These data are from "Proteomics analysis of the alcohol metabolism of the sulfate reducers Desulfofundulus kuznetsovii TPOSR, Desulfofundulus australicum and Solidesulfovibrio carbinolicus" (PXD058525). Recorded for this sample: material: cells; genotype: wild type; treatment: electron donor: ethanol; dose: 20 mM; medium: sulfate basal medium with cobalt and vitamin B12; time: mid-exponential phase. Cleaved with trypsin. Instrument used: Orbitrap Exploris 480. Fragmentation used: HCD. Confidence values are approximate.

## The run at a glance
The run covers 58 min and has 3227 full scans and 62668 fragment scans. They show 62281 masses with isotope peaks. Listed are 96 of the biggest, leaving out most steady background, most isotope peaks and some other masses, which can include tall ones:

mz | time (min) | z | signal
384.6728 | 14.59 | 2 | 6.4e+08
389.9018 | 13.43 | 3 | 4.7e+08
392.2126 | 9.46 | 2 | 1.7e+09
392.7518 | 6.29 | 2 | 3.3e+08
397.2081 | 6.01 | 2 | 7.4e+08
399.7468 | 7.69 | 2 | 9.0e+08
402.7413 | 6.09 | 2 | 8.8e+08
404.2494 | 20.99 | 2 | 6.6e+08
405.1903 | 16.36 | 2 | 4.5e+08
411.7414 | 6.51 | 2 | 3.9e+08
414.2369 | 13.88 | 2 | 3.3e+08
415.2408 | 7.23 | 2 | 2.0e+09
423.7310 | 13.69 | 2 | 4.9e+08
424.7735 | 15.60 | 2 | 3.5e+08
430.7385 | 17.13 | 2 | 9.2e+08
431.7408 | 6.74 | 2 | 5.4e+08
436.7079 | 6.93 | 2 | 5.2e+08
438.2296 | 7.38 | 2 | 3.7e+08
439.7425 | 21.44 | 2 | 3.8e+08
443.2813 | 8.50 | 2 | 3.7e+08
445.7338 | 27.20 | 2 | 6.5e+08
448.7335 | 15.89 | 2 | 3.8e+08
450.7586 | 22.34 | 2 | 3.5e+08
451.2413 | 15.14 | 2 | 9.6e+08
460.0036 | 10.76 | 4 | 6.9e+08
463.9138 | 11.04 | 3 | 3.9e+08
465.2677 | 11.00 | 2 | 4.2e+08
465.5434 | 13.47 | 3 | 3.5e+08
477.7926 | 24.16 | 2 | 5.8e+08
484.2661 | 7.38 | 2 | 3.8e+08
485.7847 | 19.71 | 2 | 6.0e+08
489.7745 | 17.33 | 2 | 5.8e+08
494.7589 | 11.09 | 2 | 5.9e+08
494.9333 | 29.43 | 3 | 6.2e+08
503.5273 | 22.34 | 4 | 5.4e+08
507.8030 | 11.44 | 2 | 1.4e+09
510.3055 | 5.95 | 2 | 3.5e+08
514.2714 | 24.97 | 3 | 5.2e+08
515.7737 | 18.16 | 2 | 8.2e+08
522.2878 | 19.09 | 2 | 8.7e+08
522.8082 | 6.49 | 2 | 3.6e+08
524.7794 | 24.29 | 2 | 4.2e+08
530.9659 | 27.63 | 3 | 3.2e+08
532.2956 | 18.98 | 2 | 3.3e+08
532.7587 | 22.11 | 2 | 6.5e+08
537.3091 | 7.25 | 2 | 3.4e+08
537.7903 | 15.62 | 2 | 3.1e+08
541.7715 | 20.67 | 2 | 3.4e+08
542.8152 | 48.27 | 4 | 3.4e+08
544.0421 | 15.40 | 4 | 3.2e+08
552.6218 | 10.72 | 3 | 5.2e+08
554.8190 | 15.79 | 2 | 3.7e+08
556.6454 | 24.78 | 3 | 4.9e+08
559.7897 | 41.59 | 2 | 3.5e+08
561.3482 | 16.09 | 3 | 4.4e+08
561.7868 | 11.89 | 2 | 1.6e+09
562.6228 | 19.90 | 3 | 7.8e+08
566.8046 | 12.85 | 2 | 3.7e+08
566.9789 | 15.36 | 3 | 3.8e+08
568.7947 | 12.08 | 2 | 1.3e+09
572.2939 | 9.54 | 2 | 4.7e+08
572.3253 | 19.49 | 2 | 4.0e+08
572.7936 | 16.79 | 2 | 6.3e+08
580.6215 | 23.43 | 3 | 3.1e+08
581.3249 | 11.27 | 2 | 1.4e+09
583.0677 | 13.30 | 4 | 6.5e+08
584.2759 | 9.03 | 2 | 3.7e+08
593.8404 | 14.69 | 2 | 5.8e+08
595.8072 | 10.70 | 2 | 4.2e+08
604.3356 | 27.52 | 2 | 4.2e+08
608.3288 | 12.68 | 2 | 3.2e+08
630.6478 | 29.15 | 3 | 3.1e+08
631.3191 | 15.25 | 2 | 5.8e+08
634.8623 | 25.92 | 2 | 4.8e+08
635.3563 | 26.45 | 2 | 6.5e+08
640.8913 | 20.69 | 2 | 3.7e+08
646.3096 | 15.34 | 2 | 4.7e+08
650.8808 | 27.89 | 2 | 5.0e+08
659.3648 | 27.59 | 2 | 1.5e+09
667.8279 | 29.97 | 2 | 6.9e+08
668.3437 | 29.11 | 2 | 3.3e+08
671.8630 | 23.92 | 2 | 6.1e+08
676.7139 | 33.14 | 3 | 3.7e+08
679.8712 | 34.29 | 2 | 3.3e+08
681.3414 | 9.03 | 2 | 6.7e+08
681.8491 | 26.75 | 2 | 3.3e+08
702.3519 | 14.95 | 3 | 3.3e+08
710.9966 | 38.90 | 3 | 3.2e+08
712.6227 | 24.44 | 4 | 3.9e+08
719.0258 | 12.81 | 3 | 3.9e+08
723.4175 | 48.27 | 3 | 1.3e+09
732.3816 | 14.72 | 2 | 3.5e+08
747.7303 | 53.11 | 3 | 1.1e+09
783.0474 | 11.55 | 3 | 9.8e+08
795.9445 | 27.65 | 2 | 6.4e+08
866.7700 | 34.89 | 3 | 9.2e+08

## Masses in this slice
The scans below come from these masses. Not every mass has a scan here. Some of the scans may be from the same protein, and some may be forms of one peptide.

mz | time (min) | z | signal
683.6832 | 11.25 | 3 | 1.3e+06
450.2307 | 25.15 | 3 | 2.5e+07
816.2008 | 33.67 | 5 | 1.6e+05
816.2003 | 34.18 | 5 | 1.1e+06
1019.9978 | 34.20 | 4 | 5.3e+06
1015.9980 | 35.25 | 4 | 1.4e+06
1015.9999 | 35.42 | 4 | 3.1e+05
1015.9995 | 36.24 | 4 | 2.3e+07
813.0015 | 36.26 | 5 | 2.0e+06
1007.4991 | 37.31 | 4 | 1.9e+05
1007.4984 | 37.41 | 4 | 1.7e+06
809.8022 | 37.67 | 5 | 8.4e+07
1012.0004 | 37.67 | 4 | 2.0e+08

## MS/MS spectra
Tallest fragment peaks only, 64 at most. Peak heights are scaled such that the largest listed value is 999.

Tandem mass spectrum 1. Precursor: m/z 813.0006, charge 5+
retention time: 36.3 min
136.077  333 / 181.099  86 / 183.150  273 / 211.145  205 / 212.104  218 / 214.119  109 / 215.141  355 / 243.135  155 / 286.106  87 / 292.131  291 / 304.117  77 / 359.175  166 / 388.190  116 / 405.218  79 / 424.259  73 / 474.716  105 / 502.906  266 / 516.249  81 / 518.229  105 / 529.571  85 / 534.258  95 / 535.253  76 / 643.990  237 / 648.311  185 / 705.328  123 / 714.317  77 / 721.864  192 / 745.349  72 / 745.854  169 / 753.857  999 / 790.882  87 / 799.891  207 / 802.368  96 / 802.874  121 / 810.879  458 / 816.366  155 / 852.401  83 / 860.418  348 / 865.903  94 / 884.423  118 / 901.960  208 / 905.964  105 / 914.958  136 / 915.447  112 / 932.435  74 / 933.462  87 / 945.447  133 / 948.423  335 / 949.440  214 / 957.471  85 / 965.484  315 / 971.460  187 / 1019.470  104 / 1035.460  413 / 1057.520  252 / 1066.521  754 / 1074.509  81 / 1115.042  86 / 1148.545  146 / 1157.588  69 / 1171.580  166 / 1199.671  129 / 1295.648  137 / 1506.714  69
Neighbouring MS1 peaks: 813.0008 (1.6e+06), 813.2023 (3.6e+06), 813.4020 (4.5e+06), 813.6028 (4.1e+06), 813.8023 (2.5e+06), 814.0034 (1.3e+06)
Fragment annotation: y_5 at 714.32, y_7 +PH at 948.42, y_7 2+ at 474.72, y_8 +S at 1035.46, y_8 2+ at 518.23, y_9 +I at 1148.55, y_10 2+ +F at 648.31, y_11 2+ +N at 705.33, y_12 +P at 1506.71, y_12 2+ at 753.86, y_12 3+ at 502.91, y_13 2+ +N at 810.88, y_14 2+ +V at 860.42, y_16 2+ +PI at 965.48, y_16 3+ at 643.99, b_2 +EI at 243.14, b_4 +YQ at 534.26, b_15 2+ at 914.96, b_18 2+ +STD at 1066.52, b_19 2+ +P at 1115.04, b_20 2+ +I at 1171.58, y_7-CH4SO at 884.42, y_8-CH4SO at 971.46, y_12-NH3 2+ at 745.35, y_13-NH3 2+ at 802.37, b_3-H2O at 388.19, b_4-H2O at 516.25, b_15-H2O 2+ at 905.96, b_18-H2O 2+ at 1057.52, a_2 at 215.14, PI-CO internal at 183.15, PI internal at 211.15, NP internal at 212.10, NV internal at 214.12, STD-H2O internal at 286.11, YQ internal at 292.13, STD internal at 304.12, PNF internal at 359.18, IYQ internal at 405.22, PIVN internal at 424.26, imm(Y) at 136.08, y_13-NH3 2+ 13C at 802.87
Top hit: EIYQPWHTFKDNVGISTDPIVNPNFISPHNFM[Oxidation]MR (confidence 50%); else EIYQPWHTFKDNVGISTDPIVNPNFISPHNFMM[Oxidation]R (confidence 40%)
The peaks do not settle the modification site.
Protein: Adenylyl-sulfate reductase subunit alpha (aprA, A0A4P6HRV0, Solidesulfovibrio carbinolicus)

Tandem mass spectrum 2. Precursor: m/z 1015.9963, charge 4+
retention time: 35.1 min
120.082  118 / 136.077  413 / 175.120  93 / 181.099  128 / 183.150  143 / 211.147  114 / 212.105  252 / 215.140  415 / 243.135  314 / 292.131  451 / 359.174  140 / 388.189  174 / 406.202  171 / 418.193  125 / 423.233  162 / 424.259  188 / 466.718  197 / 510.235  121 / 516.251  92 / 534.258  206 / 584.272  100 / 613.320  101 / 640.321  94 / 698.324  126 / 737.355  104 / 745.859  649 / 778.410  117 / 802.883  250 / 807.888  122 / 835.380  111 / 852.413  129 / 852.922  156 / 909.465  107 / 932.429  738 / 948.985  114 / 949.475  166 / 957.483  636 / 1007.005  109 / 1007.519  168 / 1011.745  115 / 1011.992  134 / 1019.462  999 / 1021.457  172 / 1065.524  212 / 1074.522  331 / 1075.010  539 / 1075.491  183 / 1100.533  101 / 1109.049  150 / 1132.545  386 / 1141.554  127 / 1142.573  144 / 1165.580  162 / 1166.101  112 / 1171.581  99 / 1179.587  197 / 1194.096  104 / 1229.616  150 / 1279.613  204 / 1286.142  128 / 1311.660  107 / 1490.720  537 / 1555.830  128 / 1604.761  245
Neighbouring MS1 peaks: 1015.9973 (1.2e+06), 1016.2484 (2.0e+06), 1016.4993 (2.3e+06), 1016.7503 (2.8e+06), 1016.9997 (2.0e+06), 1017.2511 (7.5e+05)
Fragment annotation: y_1 +R at 175.12, y_4 +FMM at 584.27, y_5 +N at 698.32, y_6 +H at 835.38, y_6 2+ at 418.19, y_7 +P at 932.43, y_7 2+ at 466.72, y_8 +S at 1019.46, y_8 2+ at 510.24, y_9 +I at 1132.55, y_10 +F at 1279.61, y_10 2+ at 640.32, y_12 +PN at 1490.72, y_12 2+ at 745.86, y_13 +N at 1604.76, y_13 2+ at 802.88, y_14 2+ +V at 852.41, y_16 2+ +PI at 957.48, y_18 2+ +TD at 1065.52, y_19 2+ +S at 1109.05, y_20 2+ +I at 1165.58, y_21 2+ +G at 1194.10, b_2 +EI at 243.14, b_3 +Y at 406.20, b_4 +Q at 534.26, b_18 2+ at 1074.52, b_20 2+ +PI at 1179.59, b_22 2+ +VN at 1286.14, y_12-NH3 2+ at 737.36, y_16-NH3 2+ at 948.99, y_19-NH3 2+ at 1100.53, b_3-H2O at 388.19, b_4-H2O at 516.25, a_2 at 215.14, prec-NH3 4+ at 1011.75, PI-CO internal at 183.15, PI internal at 211.15, NP internal at 212.11, YQ internal at 292.13, PNF internal at 359.17, PIVN internal at 424.26, imm(F) at 120.08, imm(Y) at 136.08, prec-NH3 4+ 13C at 1011.99
Top hit: EIYQPW[Oxidation]HTFKDNVGISTDPIVNPNFISPHNFMMR (confidence 40%); else EIYQPWH[Oxidation]TFKDNVGISTDPIVNPNFISPHNFMMR (confidence 20%); else EIYQP[Oxidation]WHTFKDNVGISTDPIVNPNFISPHNFMMR (confidence 5%)
The peaks do not settle the modification site.
Protein: Adenylyl-sulfate reductase subunit alpha (aprA, A0A4P6HRV0, Solidesulfovibrio carbinolicus), if the peptide is right

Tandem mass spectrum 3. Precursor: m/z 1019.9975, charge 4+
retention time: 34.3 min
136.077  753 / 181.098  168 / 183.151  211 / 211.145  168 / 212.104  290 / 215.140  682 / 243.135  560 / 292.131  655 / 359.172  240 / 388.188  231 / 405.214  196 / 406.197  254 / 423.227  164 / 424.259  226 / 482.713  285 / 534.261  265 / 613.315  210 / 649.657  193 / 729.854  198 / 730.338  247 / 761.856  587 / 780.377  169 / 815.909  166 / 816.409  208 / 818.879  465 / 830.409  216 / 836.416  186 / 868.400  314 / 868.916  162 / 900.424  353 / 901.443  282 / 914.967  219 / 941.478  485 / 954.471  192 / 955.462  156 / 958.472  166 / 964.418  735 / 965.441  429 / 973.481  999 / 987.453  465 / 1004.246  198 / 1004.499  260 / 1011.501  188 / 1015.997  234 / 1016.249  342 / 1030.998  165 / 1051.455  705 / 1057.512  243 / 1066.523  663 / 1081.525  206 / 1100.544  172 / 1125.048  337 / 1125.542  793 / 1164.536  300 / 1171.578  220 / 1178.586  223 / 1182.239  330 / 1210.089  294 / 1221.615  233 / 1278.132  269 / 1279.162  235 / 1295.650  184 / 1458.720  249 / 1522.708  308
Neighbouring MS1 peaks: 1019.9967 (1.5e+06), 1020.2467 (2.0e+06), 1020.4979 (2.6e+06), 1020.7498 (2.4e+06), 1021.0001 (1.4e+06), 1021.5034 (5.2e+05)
Fragment annotation: y_7 at 964.42, y_7 2+ at 482.71, y_8 +S at 1051.46, y_9 +I at 1164.54, y_12 +PNF at 1522.71, y_12 2+ at 761.86, y_13 2+ +N at 818.88, y_14 2+ +V at 868.40, y_16 2+ +PI at 973.48, y_17 2+ +D at 1031.00, y_18 2+ +T at 1081.53, y_19 2+ +S at 1125.05, y_21 2+ +GI at 1210.09, b_2 +EI at 243.14, b_3 +Y at 406.20, b_4 +Q at 534.26, b_7 +PWH at 954.47, b_12 2+ at 780.38, b_15 2+ +VGI at 914.97, b_16 2+ +S at 958.47, b_18 2+ +TD at 1066.52, b_20 2+ +PI at 1171.58, b_22 2+ +VN at 1278.13, y_7-CH4SO at 900.42, y_8-CH4SO at 987.45, y_9-CH4SO at 1100.54, y_12-CH4SO 2+ at 729.85, y_14-CH4SO 2+ at 836.42, y_16-CH4SO 2+ at 941.48, b_3-H2O at 388.19, b_18-H2O 2+ at 1057.51, a_2 at 215.14, PI-CO internal at 183.15, PI internal at 211.15, NP internal at 212.10, YQ internal at 292.13, PNF internal at 359.17, IYQ internal at 405.21, PIVN internal at 424.26, imm(Y) at 136.08, y_19 2+ 13C at 1125.54
Top hit: EIYQPWHTFKDNVGISTDPIVNPNFISPHNFM[Oxidation]M[Oxidation]R (confidence 90%)
Protein: Adenylyl-sulfate reductase subunit alpha (aprA, A0A4P6HRV0, Solidesulfovibrio carbinolicus)

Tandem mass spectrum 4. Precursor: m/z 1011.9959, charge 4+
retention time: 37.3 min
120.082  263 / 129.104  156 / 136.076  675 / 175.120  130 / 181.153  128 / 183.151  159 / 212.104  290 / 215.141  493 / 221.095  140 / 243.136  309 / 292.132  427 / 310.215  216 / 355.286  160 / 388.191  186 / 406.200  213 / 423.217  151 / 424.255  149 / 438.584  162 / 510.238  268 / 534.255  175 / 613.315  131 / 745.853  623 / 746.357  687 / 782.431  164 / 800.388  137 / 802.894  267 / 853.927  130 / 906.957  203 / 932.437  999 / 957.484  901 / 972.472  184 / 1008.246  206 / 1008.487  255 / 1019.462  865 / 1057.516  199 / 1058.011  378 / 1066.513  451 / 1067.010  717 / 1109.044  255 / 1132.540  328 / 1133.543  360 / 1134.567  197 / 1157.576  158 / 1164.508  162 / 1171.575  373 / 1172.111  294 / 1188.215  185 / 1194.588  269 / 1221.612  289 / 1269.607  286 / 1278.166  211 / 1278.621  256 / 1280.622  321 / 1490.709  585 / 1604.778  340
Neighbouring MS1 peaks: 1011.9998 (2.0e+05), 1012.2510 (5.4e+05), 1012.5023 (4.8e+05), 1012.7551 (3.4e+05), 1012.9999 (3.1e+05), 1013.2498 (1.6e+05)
Relative to scan 3, the neutral mass is about 32.01 Da lighter. Shared peaks include scan 3's b_2, b_3, b_4, b_18 2+ and b_20 2+. Moved by the same mass, divided by the ion's charge: that scan's y_8 to 1019.46, y_9 to 1132.54, y_12 to 1490.71, y_12 2+ to 745.85, y_13 2+ to 802.89.
Fragment annotation: y_1 +R at 175.12, y_7 at 932.44, y_8 +S at 1019.46, y_8 2+ at 510.24, y_9 +I at 1132.54, y_12 +PNF at 1490.71, y_12 2+ at 745.85, y_13 +N at 1604.78, y_13 2+ at 802.89, y_16 2+ +PIV at 957.48, y_19 2+ +STD at 1109.04, b_2 +EI at 243.14, b_3 +Y at 406.20, b_4 +Q at 534.26, b_18 2+ at 1066.51, b_20 2+ +PI at 1171.58, b_3-H2O at 388.19, b_18-H2O 2+ at 1057.52, b_18-NH3 2+ at 1058.01, b_22-NH3 2+ at 1269.61, a_2 at 215.14, NP internal at 212.10, YQ internal at 292.13, PIV internal at 310.22, PIVN internal at 424.26, imm(F) at 120.08, imm(Y) at 136.08, y_12 2+ 13C at 746.36, b_18 2+ 13C at 1067.01, y_9 13C at 1133.54
Top hit: EIYQPWHTFKDNVGISTDPIVNPNFISPHNFMMR (confidence 90%)
Protein: Adenylyl-sulfate reductase subunit alpha (aprA, A0A4P6HRV0, Solidesulfovibrio carbinolicus)

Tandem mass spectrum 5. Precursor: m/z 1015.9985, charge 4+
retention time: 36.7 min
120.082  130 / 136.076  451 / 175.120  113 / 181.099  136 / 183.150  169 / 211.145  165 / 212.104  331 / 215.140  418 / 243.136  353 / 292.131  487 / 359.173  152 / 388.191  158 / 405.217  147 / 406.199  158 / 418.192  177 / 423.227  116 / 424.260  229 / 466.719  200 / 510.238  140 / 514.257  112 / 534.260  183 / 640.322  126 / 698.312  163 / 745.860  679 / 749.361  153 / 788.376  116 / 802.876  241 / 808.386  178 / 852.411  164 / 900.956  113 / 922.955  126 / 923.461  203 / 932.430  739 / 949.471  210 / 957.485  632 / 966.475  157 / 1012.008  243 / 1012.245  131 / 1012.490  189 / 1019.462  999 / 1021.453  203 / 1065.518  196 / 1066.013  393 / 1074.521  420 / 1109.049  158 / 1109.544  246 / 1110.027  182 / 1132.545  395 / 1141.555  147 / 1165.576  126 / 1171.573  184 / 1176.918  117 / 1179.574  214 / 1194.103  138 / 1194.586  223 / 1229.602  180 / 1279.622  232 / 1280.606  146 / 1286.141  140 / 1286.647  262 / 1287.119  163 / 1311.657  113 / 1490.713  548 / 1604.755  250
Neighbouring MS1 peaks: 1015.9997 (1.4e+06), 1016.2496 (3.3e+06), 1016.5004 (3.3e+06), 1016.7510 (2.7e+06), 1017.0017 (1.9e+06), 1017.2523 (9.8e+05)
Relative to scan 3, this peptide measures about 16.00 Da lighter. The peaks in common include scan 3's b_2, b_3 and b_4.
Fragment annotation: y_1 +R at 175.12, y_5 at 698.31, y_6 2+ +H at 418.19, y_7 +P at 932.43, y_7 2+ at 466.72, y_8 +S at 1019.46, y_8 2+ at 510.24, y_9 +I at 1132.55, y_10 +F at 1279.62, y_10 2+ at 640.32, y_12 +PN at 1490.71, y_12 2+ at 745.86, y_13 +N at 1604.76, y_13 2+ at 802.88, y_14 2+ +V at 852.41, y_16 2+ +PI at 957.49, y_18 2+ +TD at 1065.52, y_19 2+ +S at 1109.05, y_20 2+ +I at 1165.58, y_21 2+ +G at 1194.10, b_2 +EI at 243.14, b_3 +Y at 406.20, b_4 +Q at 534.26, b_12 2+ at 788.38, b_15 2+ +VGI at 922.96, b_16 2+ +S at 966.48, b_18 2+ +TD at 1074.52, b_20 2+ +PI at 1179.57, b_22 2+ +VN at 1286.14, b_3-H2O at 388.19, b_18-NH3 2+ at 1066.01, a_2 at 215.14, PI-CO internal at 183.15, PI internal at 211.15, NP internal at 212.10, YQ internal at 292.13, PNF internal at 359.17, IYQ internal at 405.22, PIVN internal at 424.26, imm(F) at 120.08, imm(Y) at 136.08, b_15 2+ 13C at 923.46, y_19 2+ 13C at 1109.54, b_22 2+ 13C at 1286.65
Top hit: EIYQPW[Oxidation]HTFKDNVGISTDPIVNPNFISPHNFMMR (confidence 70%); else EIYQPWH[Oxidation]TFKDNVGISTDPIVNPNFISPHNFMMR (confidence 20%); else EIYQP[Oxidation]WHTFKDNVGISTDPIVNPNFISPHNFMMR (confidence 10%)
The peaks do not settle the modification site.
Protein: Adenylyl-sulfate reductase subunit alpha (aprA, A0A4P6HRV0, Solidesulfovibrio carbinolicus)

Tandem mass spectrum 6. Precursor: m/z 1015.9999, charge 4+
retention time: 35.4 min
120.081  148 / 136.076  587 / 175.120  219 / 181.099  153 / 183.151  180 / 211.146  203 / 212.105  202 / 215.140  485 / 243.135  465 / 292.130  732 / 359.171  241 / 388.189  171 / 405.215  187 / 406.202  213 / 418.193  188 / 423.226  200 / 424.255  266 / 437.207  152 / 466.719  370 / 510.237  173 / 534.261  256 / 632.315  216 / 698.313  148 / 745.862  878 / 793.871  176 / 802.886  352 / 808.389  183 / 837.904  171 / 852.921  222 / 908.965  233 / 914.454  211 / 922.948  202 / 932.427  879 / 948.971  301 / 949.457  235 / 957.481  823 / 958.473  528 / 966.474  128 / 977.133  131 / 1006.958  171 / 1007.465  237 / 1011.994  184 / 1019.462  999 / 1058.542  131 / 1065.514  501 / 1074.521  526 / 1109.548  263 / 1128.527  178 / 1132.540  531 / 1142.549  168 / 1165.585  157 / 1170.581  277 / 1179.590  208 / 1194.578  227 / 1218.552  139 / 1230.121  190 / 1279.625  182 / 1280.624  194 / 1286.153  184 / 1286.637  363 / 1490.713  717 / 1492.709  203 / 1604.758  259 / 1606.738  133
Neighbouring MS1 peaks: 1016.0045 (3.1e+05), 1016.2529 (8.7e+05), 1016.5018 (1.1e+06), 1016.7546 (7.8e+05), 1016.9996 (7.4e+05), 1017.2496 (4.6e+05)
Fragment annotation: y_1 +R at 175.12, y_3 +MM at 437.21, y_5 +NF at 698.31, y_6 2+ +H at 418.19, y_7 +P at 932.43, y_7 2+ at 466.72, y_8 +S at 1019.46, y_8 2+ at 510.24, y_9 +I at 1132.54, y_10 +F at 1279.63, y_12 +PN at 1490.71, y_12 2+ at 745.86, y_13 +N at 1604.76, y_13 2+ at 802.89, y_15 2+ +IV at 908.97, y_16 2+ +P at 957.48, y_18 2+ +TD at 1065.51, y_20 2+ +IS at 1165.59, b_2 +EI at 243.14, b_3 +Y at 406.20, b_4 +Q at 534.26, b_9 at 1218.55, b_13 2+ at 837.90, b_15 2+ +GI at 922.95, b_16 2+ +S at 966.47, b_18 2+ +TD at 1074.52, b_20 2+ +PI at 1179.59, b_22 2+ +VN at 1286.15, b_25 3+ +PNF at 977.13, y_13-H2O 2+ at 793.87, y_16-NH3 2+ at 948.97, b_3-H2O at 388.19, b_15-NH3 2+ at 914.45, b_20-H2O 2+ at 1170.58, a_2 at 215.14, PI-CO internal at 183.15, PI internal at 211.15, NP internal at 212.11, YQ internal at 292.13, IYQ internal at 405.22, imm(F) at 120.08, imm(Y) at 136.08, y_10 13C at 1280.62
Top hit: EIYQPW[Oxidation]HTFKDNVGISTDPIVNPNFISPHNFMMR (confidence 45%); else EIYQPWH[Oxidation]TFKDNVGISTDPIVNPNFISPHNFMMR (confidence 20%); else EIYQP[Oxidation]WHTFKDNVGISTDPIVNPNFISPHNFMMR (confidence 5%)
The peaks do not settle the modification site.
Protein: Adenylyl-sulfate reductase subunit alpha (aprA, A0A4P6HRV0, Solidesulfovibrio carbinolicus), if the peptide is right

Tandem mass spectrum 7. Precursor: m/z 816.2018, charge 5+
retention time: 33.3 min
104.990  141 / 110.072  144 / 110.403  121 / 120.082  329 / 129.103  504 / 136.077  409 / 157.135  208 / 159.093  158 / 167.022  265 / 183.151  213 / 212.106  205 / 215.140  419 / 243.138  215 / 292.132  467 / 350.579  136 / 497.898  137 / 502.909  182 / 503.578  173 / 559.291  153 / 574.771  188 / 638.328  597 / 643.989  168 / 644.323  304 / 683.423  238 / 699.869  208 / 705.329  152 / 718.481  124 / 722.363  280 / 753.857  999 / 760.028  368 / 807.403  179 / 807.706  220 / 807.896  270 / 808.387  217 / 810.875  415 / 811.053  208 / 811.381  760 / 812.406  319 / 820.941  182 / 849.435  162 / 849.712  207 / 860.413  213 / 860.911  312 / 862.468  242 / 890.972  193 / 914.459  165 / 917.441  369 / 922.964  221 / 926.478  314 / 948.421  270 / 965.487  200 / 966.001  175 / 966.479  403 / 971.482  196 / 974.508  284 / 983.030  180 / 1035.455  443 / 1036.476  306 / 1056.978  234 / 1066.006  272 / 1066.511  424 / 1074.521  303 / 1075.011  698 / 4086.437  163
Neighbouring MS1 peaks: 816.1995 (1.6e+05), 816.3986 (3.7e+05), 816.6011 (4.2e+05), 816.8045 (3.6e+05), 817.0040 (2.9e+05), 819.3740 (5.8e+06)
Fragment annotation: y_7 at 948.42, y_8 +S at 1035.46, y_9 2+ +I at 574.77, y_11 2+ +NF at 705.33, y_12 2+ +P at 753.86, y_12 3+ at 502.91, y_13 2+ +N at 810.88, y_14 2+ +V at 860.41, y_16 2+ +PI at 965.49, y_16 3+ at 643.99, b_2 +EI at 243.14, b_15 2+ at 922.96, b_16 2+ +S at 966.48, b_18 2+ +TD at 1074.52, b_15-NH3 2+ at 914.46, b_18-NH3 2+ at 1066.01, a_2 at 215.14, PNFIS internal at 559.29, imm(H) at 110.07, imm(F) at 120.08, imm(Y) at 136.08, imm(W) at 159.09, y_16 3+ 13C at 644.32, y_13 2+ 13C at 811.38, y_14 2+ 13C at 860.91, b_18-NH3 2+ 13C at 1066.51
Top hit: EIYQPW[Oxidation]HTFKDNVGISTDPIVNPNFISPHNFM[Oxidation]MR (confidence 10%); else EIYQPW[Oxidation]HTFKDNVGISTDPIVNPNFISPHNFMM[Oxidation]R (confidence 10%); else EIYQPWH[Oxidation]TFKDNVGISTDPIVNPNFISPHNFM[Oxidation]MR (confidence 5%)
The peaks do not settle the modification site.
Protein: Adenylyl-sulfate reductase subunit alpha (aprA, A0A4P6HRV0, Solidesulfovibrio carbinolicus), if the peptide is right

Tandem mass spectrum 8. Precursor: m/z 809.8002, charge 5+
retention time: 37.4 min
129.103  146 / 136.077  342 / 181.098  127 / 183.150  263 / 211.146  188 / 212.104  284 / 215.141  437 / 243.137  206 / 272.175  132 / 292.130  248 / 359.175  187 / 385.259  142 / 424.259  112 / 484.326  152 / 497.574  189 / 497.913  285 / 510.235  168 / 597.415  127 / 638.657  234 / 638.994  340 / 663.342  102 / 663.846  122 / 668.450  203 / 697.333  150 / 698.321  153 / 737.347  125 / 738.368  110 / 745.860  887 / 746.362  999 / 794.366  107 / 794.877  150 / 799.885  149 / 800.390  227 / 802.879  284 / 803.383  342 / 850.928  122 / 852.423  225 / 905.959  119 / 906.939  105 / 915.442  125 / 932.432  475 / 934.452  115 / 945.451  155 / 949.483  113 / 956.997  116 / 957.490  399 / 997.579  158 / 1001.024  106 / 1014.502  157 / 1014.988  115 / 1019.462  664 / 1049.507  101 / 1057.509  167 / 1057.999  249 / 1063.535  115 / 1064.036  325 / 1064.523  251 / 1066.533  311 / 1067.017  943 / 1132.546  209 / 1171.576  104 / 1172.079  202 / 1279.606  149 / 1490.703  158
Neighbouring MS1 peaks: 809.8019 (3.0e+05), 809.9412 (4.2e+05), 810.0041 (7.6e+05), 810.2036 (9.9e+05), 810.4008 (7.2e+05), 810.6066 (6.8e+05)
Same neutral mass as scan 4, at another charge and at about the same time. Recurring here: scan 4's y_7, y_8, y_8 2+, y_9, y_12, y_12 2+, y_13 2+ and y_16 2+.
Fragment annotation: y_5 at 698.32, y_7 +PH at 932.43, y_8 +S at 1019.46, y_8 2+ at 510.24, y_9 +I at 1132.55, y_10 +F at 1279.61, y_11 2+ +N at 697.33, y_12 +P at 1490.70, y_12 2+ at 745.86, y_12 3+ at 497.57, y_13 2+ +N at 802.88, y_14 2+ +V at 852.42, y_16 2+ +PI at 957.49, y_16 3+ at 638.66, y_17 2+ +D at 1014.99, b_2 +EI at 243.14, b_18 2+ at 1066.53, b_20 2+ +PI at 1171.58, y_12-NH3 2+ at 737.35, y_13-NH3 2+ at 794.37, b_15-H2O 2+ at 905.96, b_16-H2O 2+ at 949.48, b_18-H2O 2+ at 1057.51, b_18-NH3 2+ at 1058.00, a_2 at 215.14, PI-CO internal at 183.15, PI internal at 211.15, NP internal at 212.10, YQ internal at 292.13, PNF internal at 359.18, PIVN internal at 424.26, imm(Y) at 136.08, y_12 3+ 13C at 497.91, y_16 3+ 13C at 638.99, y_12 2+ 13C at 746.36, y_13 2+ 13C at 803.38, b_20 2+ 13C at 1172.08
Top hit: EIYQPWHTFKDNVGISTDPIVNPNFISPHNFMMR (confidence 90%)
Protein: Adenylyl-sulfate reductase subunit alpha (aprA, A0A4P6HRV0, Solidesulfovibrio carbinolicus)
Looks chimeric with: EMGRDPSDGPMLFLKPPSAVIGSGQAIVLPR, 4+, precursor 809.69. Ions: y_2 at 272.18, y_3 at 385.26, y_4 at 484.33, y_5 at 597.42, y_6 at 668.45, y_10 at 997.58

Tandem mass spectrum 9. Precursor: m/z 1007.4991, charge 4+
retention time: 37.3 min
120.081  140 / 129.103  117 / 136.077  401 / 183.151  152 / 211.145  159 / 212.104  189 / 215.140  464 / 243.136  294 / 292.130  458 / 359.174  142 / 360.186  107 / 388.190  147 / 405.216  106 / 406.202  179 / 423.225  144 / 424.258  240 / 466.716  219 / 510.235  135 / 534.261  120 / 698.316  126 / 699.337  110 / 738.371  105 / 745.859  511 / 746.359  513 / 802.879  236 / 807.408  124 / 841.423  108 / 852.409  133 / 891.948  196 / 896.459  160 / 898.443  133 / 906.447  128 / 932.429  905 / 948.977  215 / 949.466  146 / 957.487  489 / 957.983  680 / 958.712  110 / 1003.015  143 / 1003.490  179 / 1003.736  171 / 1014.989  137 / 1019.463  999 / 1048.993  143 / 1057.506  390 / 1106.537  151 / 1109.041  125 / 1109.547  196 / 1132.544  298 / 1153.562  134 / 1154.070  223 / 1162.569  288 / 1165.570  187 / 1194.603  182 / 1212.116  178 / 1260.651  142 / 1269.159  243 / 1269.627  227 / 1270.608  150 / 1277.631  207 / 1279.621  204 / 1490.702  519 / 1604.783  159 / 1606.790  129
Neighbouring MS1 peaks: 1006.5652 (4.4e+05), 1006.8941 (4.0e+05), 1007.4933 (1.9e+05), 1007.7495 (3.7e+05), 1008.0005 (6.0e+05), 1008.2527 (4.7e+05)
Fragment annotation: y_5 at 698.32, y_7 +PH at 932.43, y_7 2+ at 466.72, y_8 +S at 1019.46, y_8 2+ at 510.24, y_9 +I at 1132.54, y_10 +F at 1279.62, y_12 +PN at 1490.70, y_12 2+ at 745.86, y_13 +N at 1604.78, y_13 2+ at 802.88, y_14 2+ +V at 852.41, y_16 2+ +PI at 957.49, y_17 2+ +D at 1014.99, y_19 2+ +ST at 1109.04, y_20 2+ +I at 1165.57, b_2 +EI at 243.14, b_3 +Y at 406.20, b_4 +Q at 534.26, b_16 2+ at 949.47, b_18 2+ +TD at 1057.51, b_20 2+ +PI at 1162.57, b_21 2+ +V at 1212.12, b_26 3+ at 1003.49, y_16-NH3 2+ at 948.98, b_3-H2O at 388.19, b_18-NH3 2+ at 1048.99, b_20-H2O 2+ at 1153.56, b_20-NH3 2+ at 1154.07, a_2 at 215.14, PI-CO internal at 183.15, PI internal at 211.15, NP internal at 212.10, YQ internal at 292.13, PNF internal at 359.17, IYQ internal at 405.22, PIVN internal at 424.26, imm(F) at 120.08, imm(Y) at 136.08, y_12 2+ 13C at 746.36, y_16 2+ 13C at 957.98, y_19 2+ 13C at 1109.55
Top hit: EIYQPWHT[Dehydrated]FKDNVGISTDPIVNPNFISPHNFMMR (confidence 20%); else EIYQPWHTFKD[Dehydrated]NVGISTDPIVNPNFISPHNFMMR (confidence 15%)
The peaks do not settle the modification site.
Protein: Adenylyl-sulfate reductase subunit alpha (aprA, A0A4P6HRV0, Solidesulfovibrio carbinolicus), if the peptide is right

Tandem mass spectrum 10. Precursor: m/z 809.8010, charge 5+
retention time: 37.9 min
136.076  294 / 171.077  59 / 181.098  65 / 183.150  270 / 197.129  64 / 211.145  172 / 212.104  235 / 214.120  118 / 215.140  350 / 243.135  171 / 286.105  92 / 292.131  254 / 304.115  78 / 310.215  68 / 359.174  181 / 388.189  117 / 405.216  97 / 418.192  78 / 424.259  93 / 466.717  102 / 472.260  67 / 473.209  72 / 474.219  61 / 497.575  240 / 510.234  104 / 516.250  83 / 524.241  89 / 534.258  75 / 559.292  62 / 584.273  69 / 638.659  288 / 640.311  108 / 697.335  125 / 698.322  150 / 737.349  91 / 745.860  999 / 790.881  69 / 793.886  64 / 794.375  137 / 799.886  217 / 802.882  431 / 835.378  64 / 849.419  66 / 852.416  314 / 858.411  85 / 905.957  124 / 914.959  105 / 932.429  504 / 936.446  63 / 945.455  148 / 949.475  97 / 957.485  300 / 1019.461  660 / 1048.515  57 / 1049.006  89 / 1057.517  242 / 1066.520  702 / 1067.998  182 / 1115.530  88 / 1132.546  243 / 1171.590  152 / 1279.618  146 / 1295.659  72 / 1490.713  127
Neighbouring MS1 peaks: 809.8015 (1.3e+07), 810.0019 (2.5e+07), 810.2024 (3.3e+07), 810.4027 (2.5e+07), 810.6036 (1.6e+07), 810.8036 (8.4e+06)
The same precursor as scan 8. Shared peaks include that scan's y_11 2+, y_12, y_12 2+, y_12 3+, y_13 2+, y_14 2+, y_16 2+ and y_16 3+.
Fragment annotation: y_4 at 584.27, y_5 +N at 698.32, y_6 +H at 835.38, y_6 2+ at 418.19, y_7 +P at 932.43, y_7 2+ at 466.72, y_8 +S at 1019.46, y_8 2+ at 510.23, y_9 +I at 1132.55, y_10 +F at 1279.62, y_10 2+ at 640.31, y_11 2+ +N at 697.34, y_12 +P at 1490.71, y_12 2+ at 745.86, y_12 3+ at 497.58, y_13 2+ +N at 802.88, y_14 2+ +V at 852.42, y_16 2+ +PI at 957.49, y_16 3+ at 638.66, b_2 +EI at 243.14, b_4 +YQ at 534.26, b_14 2+ at 858.41, b_15 2+ +I at 914.96, b_18 2+ +STD at 1066.52, b_20 2+ +PI at 1171.59, y_9-NH3 at 1115.53, y_12-NH3 2+ at 737.35, y_13-NH3 2+ at 794.38, b_3-H2O at 388.19, b_4-H2O at 516.25, b_7-H2O at 936.45, b_14-H2O 2+ at 849.42, b_15-H2O 2+ at 905.96, b_16-H2O 2+ at 949.48, b_18-H2O 2+ at 1057.52, a_2 at 215.14, PI-CO internal at 183.15, PI internal at 211.15, NP internal at 212.10, NV internal at 214.12, STD-H2O internal at 286.11, YQ internal at 292.13, STD internal at 304.12, PIV internal at 310.22, PNF internal at 359.17, IYQ internal at 405.22, PIVN internal at 424.26, PNFI internal at 472.26, PNFIS internal at 559.29, imm(Y) at 136.08
Top hit: EIYQPWHTFKDNVGISTDPIVNPNFISPHNFMMR (confidence 90%)
Protein: Adenylyl-sulfate reductase subunit alpha (aprA, A0A4P6HRV0, Solidesulfovibrio carbinolicus)

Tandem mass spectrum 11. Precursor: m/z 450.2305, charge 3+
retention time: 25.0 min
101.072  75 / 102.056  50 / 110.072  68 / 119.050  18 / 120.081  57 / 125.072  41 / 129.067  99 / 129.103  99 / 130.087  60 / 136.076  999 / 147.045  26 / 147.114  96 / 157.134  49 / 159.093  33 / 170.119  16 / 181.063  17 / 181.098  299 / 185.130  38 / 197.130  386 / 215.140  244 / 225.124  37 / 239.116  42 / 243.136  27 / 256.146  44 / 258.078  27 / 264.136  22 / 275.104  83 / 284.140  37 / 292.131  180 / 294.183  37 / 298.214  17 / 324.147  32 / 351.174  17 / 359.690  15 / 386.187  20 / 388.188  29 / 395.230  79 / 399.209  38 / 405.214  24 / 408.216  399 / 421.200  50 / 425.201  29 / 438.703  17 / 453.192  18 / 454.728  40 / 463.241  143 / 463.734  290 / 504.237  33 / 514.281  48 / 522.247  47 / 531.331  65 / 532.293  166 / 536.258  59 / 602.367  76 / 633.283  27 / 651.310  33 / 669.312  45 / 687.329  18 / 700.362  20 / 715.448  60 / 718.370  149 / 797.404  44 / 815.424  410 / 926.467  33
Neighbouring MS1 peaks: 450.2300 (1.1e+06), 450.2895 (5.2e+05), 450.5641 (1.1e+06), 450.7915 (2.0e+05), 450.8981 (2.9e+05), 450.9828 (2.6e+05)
Fragment annotation: y_1 +K at 147.11, y_2 +F at 294.18, y_3 +T at 395.23, y_4 +H at 532.29, y_5 +W at 718.37, y_5 2+ at 359.69, y_6 +P at 815.42, y_6 2+ at 408.22, b_2 +EI at 243.14, y_1-H2O at 129.10, y_1-NH3 at 130.09, y_4-H2O at 514.28, y_5-H2O at 700.36, y_5-NH3 2+ at 351.17, y_6-H2O 2+ at 399.21, y_7-H2O 2+ at 463.24, y_7-NH3 2+ at 463.73, b_2-H2O at 225.12, b_3-H2O at 388.19, a_1 at 102.06, a_2 at 215.14, HT internal at 239.12, PW-CO internal at 256.15, YQ-CO internal at 264.14, PW internal at 284.14, YQ internal at 292.13, WH internal at 324.15, HTF internal at 386.19, IYQ internal at 405.21, PWH internal at 421.20, PWHT internal at 522.25, imm(Q) at 101.07, imm(H) at 110.07, imm(F) at 120.08, imm(Y) at 136.08, imm(W) at 159.09
Top hit: EIYQPWHTFK (confidence 99%)
Protein: Adenylyl-sulfate reductase subunit alpha (aprA, A0A4P6HRV0, Solidesulfovibrio carbinolicus)

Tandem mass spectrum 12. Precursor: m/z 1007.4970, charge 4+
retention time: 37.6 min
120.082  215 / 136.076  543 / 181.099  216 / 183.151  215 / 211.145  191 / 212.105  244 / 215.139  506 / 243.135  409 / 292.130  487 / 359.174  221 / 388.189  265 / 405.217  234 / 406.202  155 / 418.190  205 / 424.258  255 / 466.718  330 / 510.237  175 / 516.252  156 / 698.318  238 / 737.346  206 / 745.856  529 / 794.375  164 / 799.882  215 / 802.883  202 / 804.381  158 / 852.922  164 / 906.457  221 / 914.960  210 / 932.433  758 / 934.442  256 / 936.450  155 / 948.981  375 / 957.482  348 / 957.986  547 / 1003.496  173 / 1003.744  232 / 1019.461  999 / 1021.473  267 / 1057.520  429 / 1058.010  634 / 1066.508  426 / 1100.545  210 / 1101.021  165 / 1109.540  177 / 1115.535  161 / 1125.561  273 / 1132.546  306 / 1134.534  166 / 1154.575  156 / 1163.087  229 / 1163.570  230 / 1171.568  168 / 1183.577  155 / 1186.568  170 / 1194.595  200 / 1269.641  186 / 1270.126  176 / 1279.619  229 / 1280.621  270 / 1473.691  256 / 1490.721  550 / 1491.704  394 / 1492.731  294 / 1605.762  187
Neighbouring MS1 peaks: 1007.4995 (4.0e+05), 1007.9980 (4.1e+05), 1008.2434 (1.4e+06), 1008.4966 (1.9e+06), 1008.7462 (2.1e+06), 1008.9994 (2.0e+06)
Fragment annotation: y_5 at 698.32, y_6 2+ +H at 418.19, y_7 +P at 932.43, y_7 2+ at 466.72, y_8 +S at 1019.46, y_8 2+ at 510.24, y_9 +I at 1132.55, y_10 +F at 1279.62, y_12 +PN at 1490.72, y_12 2+ at 745.86, y_13 2+ +N at 802.88, y_16 2+ +PIV at 957.48, y_28 2+ at 1605.76, b_2 +EI at 243.14, b_3 +Y at 406.20, b_15 2+ at 914.96, b_18 2+ +ST[Dehydrated]D at 1057.52, b_26 3+ at 1003.50, y_9-NH3 at 1115.54, y_12-NH3 at 1473.69, y_12-NH3 2+ at 737.35, y_13-NH3 2+ at 794.38, y_16-NH3 2+ at 948.98, b_3-H2O at 388.19, b_4-H2O at 516.25, b_7-H2O at 936.45, b_15-NH3 2+ at 906.46, a_2 at 215.14, PI-CO internal at 183.15, PI internal at 211.15, NP internal at 212.11, YQ internal at 292.13, PNF internal at 359.17, IYQ internal at 405.22, PIVN internal at 424.26, imm(F) at 120.08, imm(Y) at 136.08, y_16 2+ 13C at 957.99, y_10 13C at 1280.62
Top hit: EIYQPWHTFKDNVGIST[Dehydrated]DPIVNPNFISPHNFMMR (confidence 15%); else EIYQPWHTFKDNVGISTD[Dehydrated]PIVNPNFISPHNFMMR (confidence 10%); else EIYQPWHTFKDNVGIS[Dehydrated]TDPIVNPNFISPHNFMMR (confidence 10%)
The peaks do not settle the modification site.
Protein: Adenylyl-sulfate reductase subunit alpha (aprA, A0A4P6HRV0, Solidesulfovibrio carbinolicus), if the peptide is right

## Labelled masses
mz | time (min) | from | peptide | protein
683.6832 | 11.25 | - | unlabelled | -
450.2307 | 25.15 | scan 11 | EIYQPWHTFK | aprA
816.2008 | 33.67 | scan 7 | EIYQPW[Oxidation]HTFKDNVGISTDPIVNPNFISPHNFM[Oxidation]MR (only a guess) | aprA, if the peptide is right
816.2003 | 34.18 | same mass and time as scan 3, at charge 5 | EIYQPWHTFKDNVGISTDPIVNPNFISPHNFM[Oxidation]M[Oxidation]R | aprA
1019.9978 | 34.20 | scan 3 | EIYQPWHTFKDNVGISTDPIVNPNFISPHNFM[Oxidation]M[Oxidation]R | aprA
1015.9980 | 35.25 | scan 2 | EIYQPW[Oxidation]HTFKDNVGISTDPIVNPNFISPHNFMMR (only a guess) | aprA, if the peptide is right
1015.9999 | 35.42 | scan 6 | EIYQPW[Oxidation]HTFKDNVGISTDPIVNPNFISPHNFMMR (only a guess) | aprA, if the peptide is right
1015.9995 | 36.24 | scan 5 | EIYQPW[Oxidation]HTFKDNVGISTDPIVNPNFISPHNFMMR (site uncertain) | aprA
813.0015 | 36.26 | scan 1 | EIYQPWHTFKDNVGISTDPIVNPNFISPHNFM[Oxidation]MR (site uncertain) | aprA
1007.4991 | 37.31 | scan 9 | EIYQPWHT[Dehydrated]FKDNVGISTDPIVNPNFISPHNFMMR (only a guess) | aprA, if the peptide is right
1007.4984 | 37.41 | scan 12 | EIYQPWHTFKDNVGIST[Dehydrated]DPIVNPNFISPHNFMMR (only a guess) | aprA, if the peptide is right
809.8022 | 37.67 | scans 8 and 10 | EIYQPWHTFKDNVGISTDPIVNPNFISPHNFMMR | aprA
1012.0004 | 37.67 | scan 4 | EIYQPWHTFKDNVGISTDPIVNPNFISPHNFMMR | aprA

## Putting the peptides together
- Scans 1, 3, 4, 5, 8, 10 and 11: 2 peptides of Adenylyl-sulfate reductase subunit alpha (aprA, A0A4P6HRV0, Solidesulfovibrio carbinolicus). These scans cover residues 510-543 of its 666 residues. Scans 2, 6, 7, 9 and 12 may belong here too.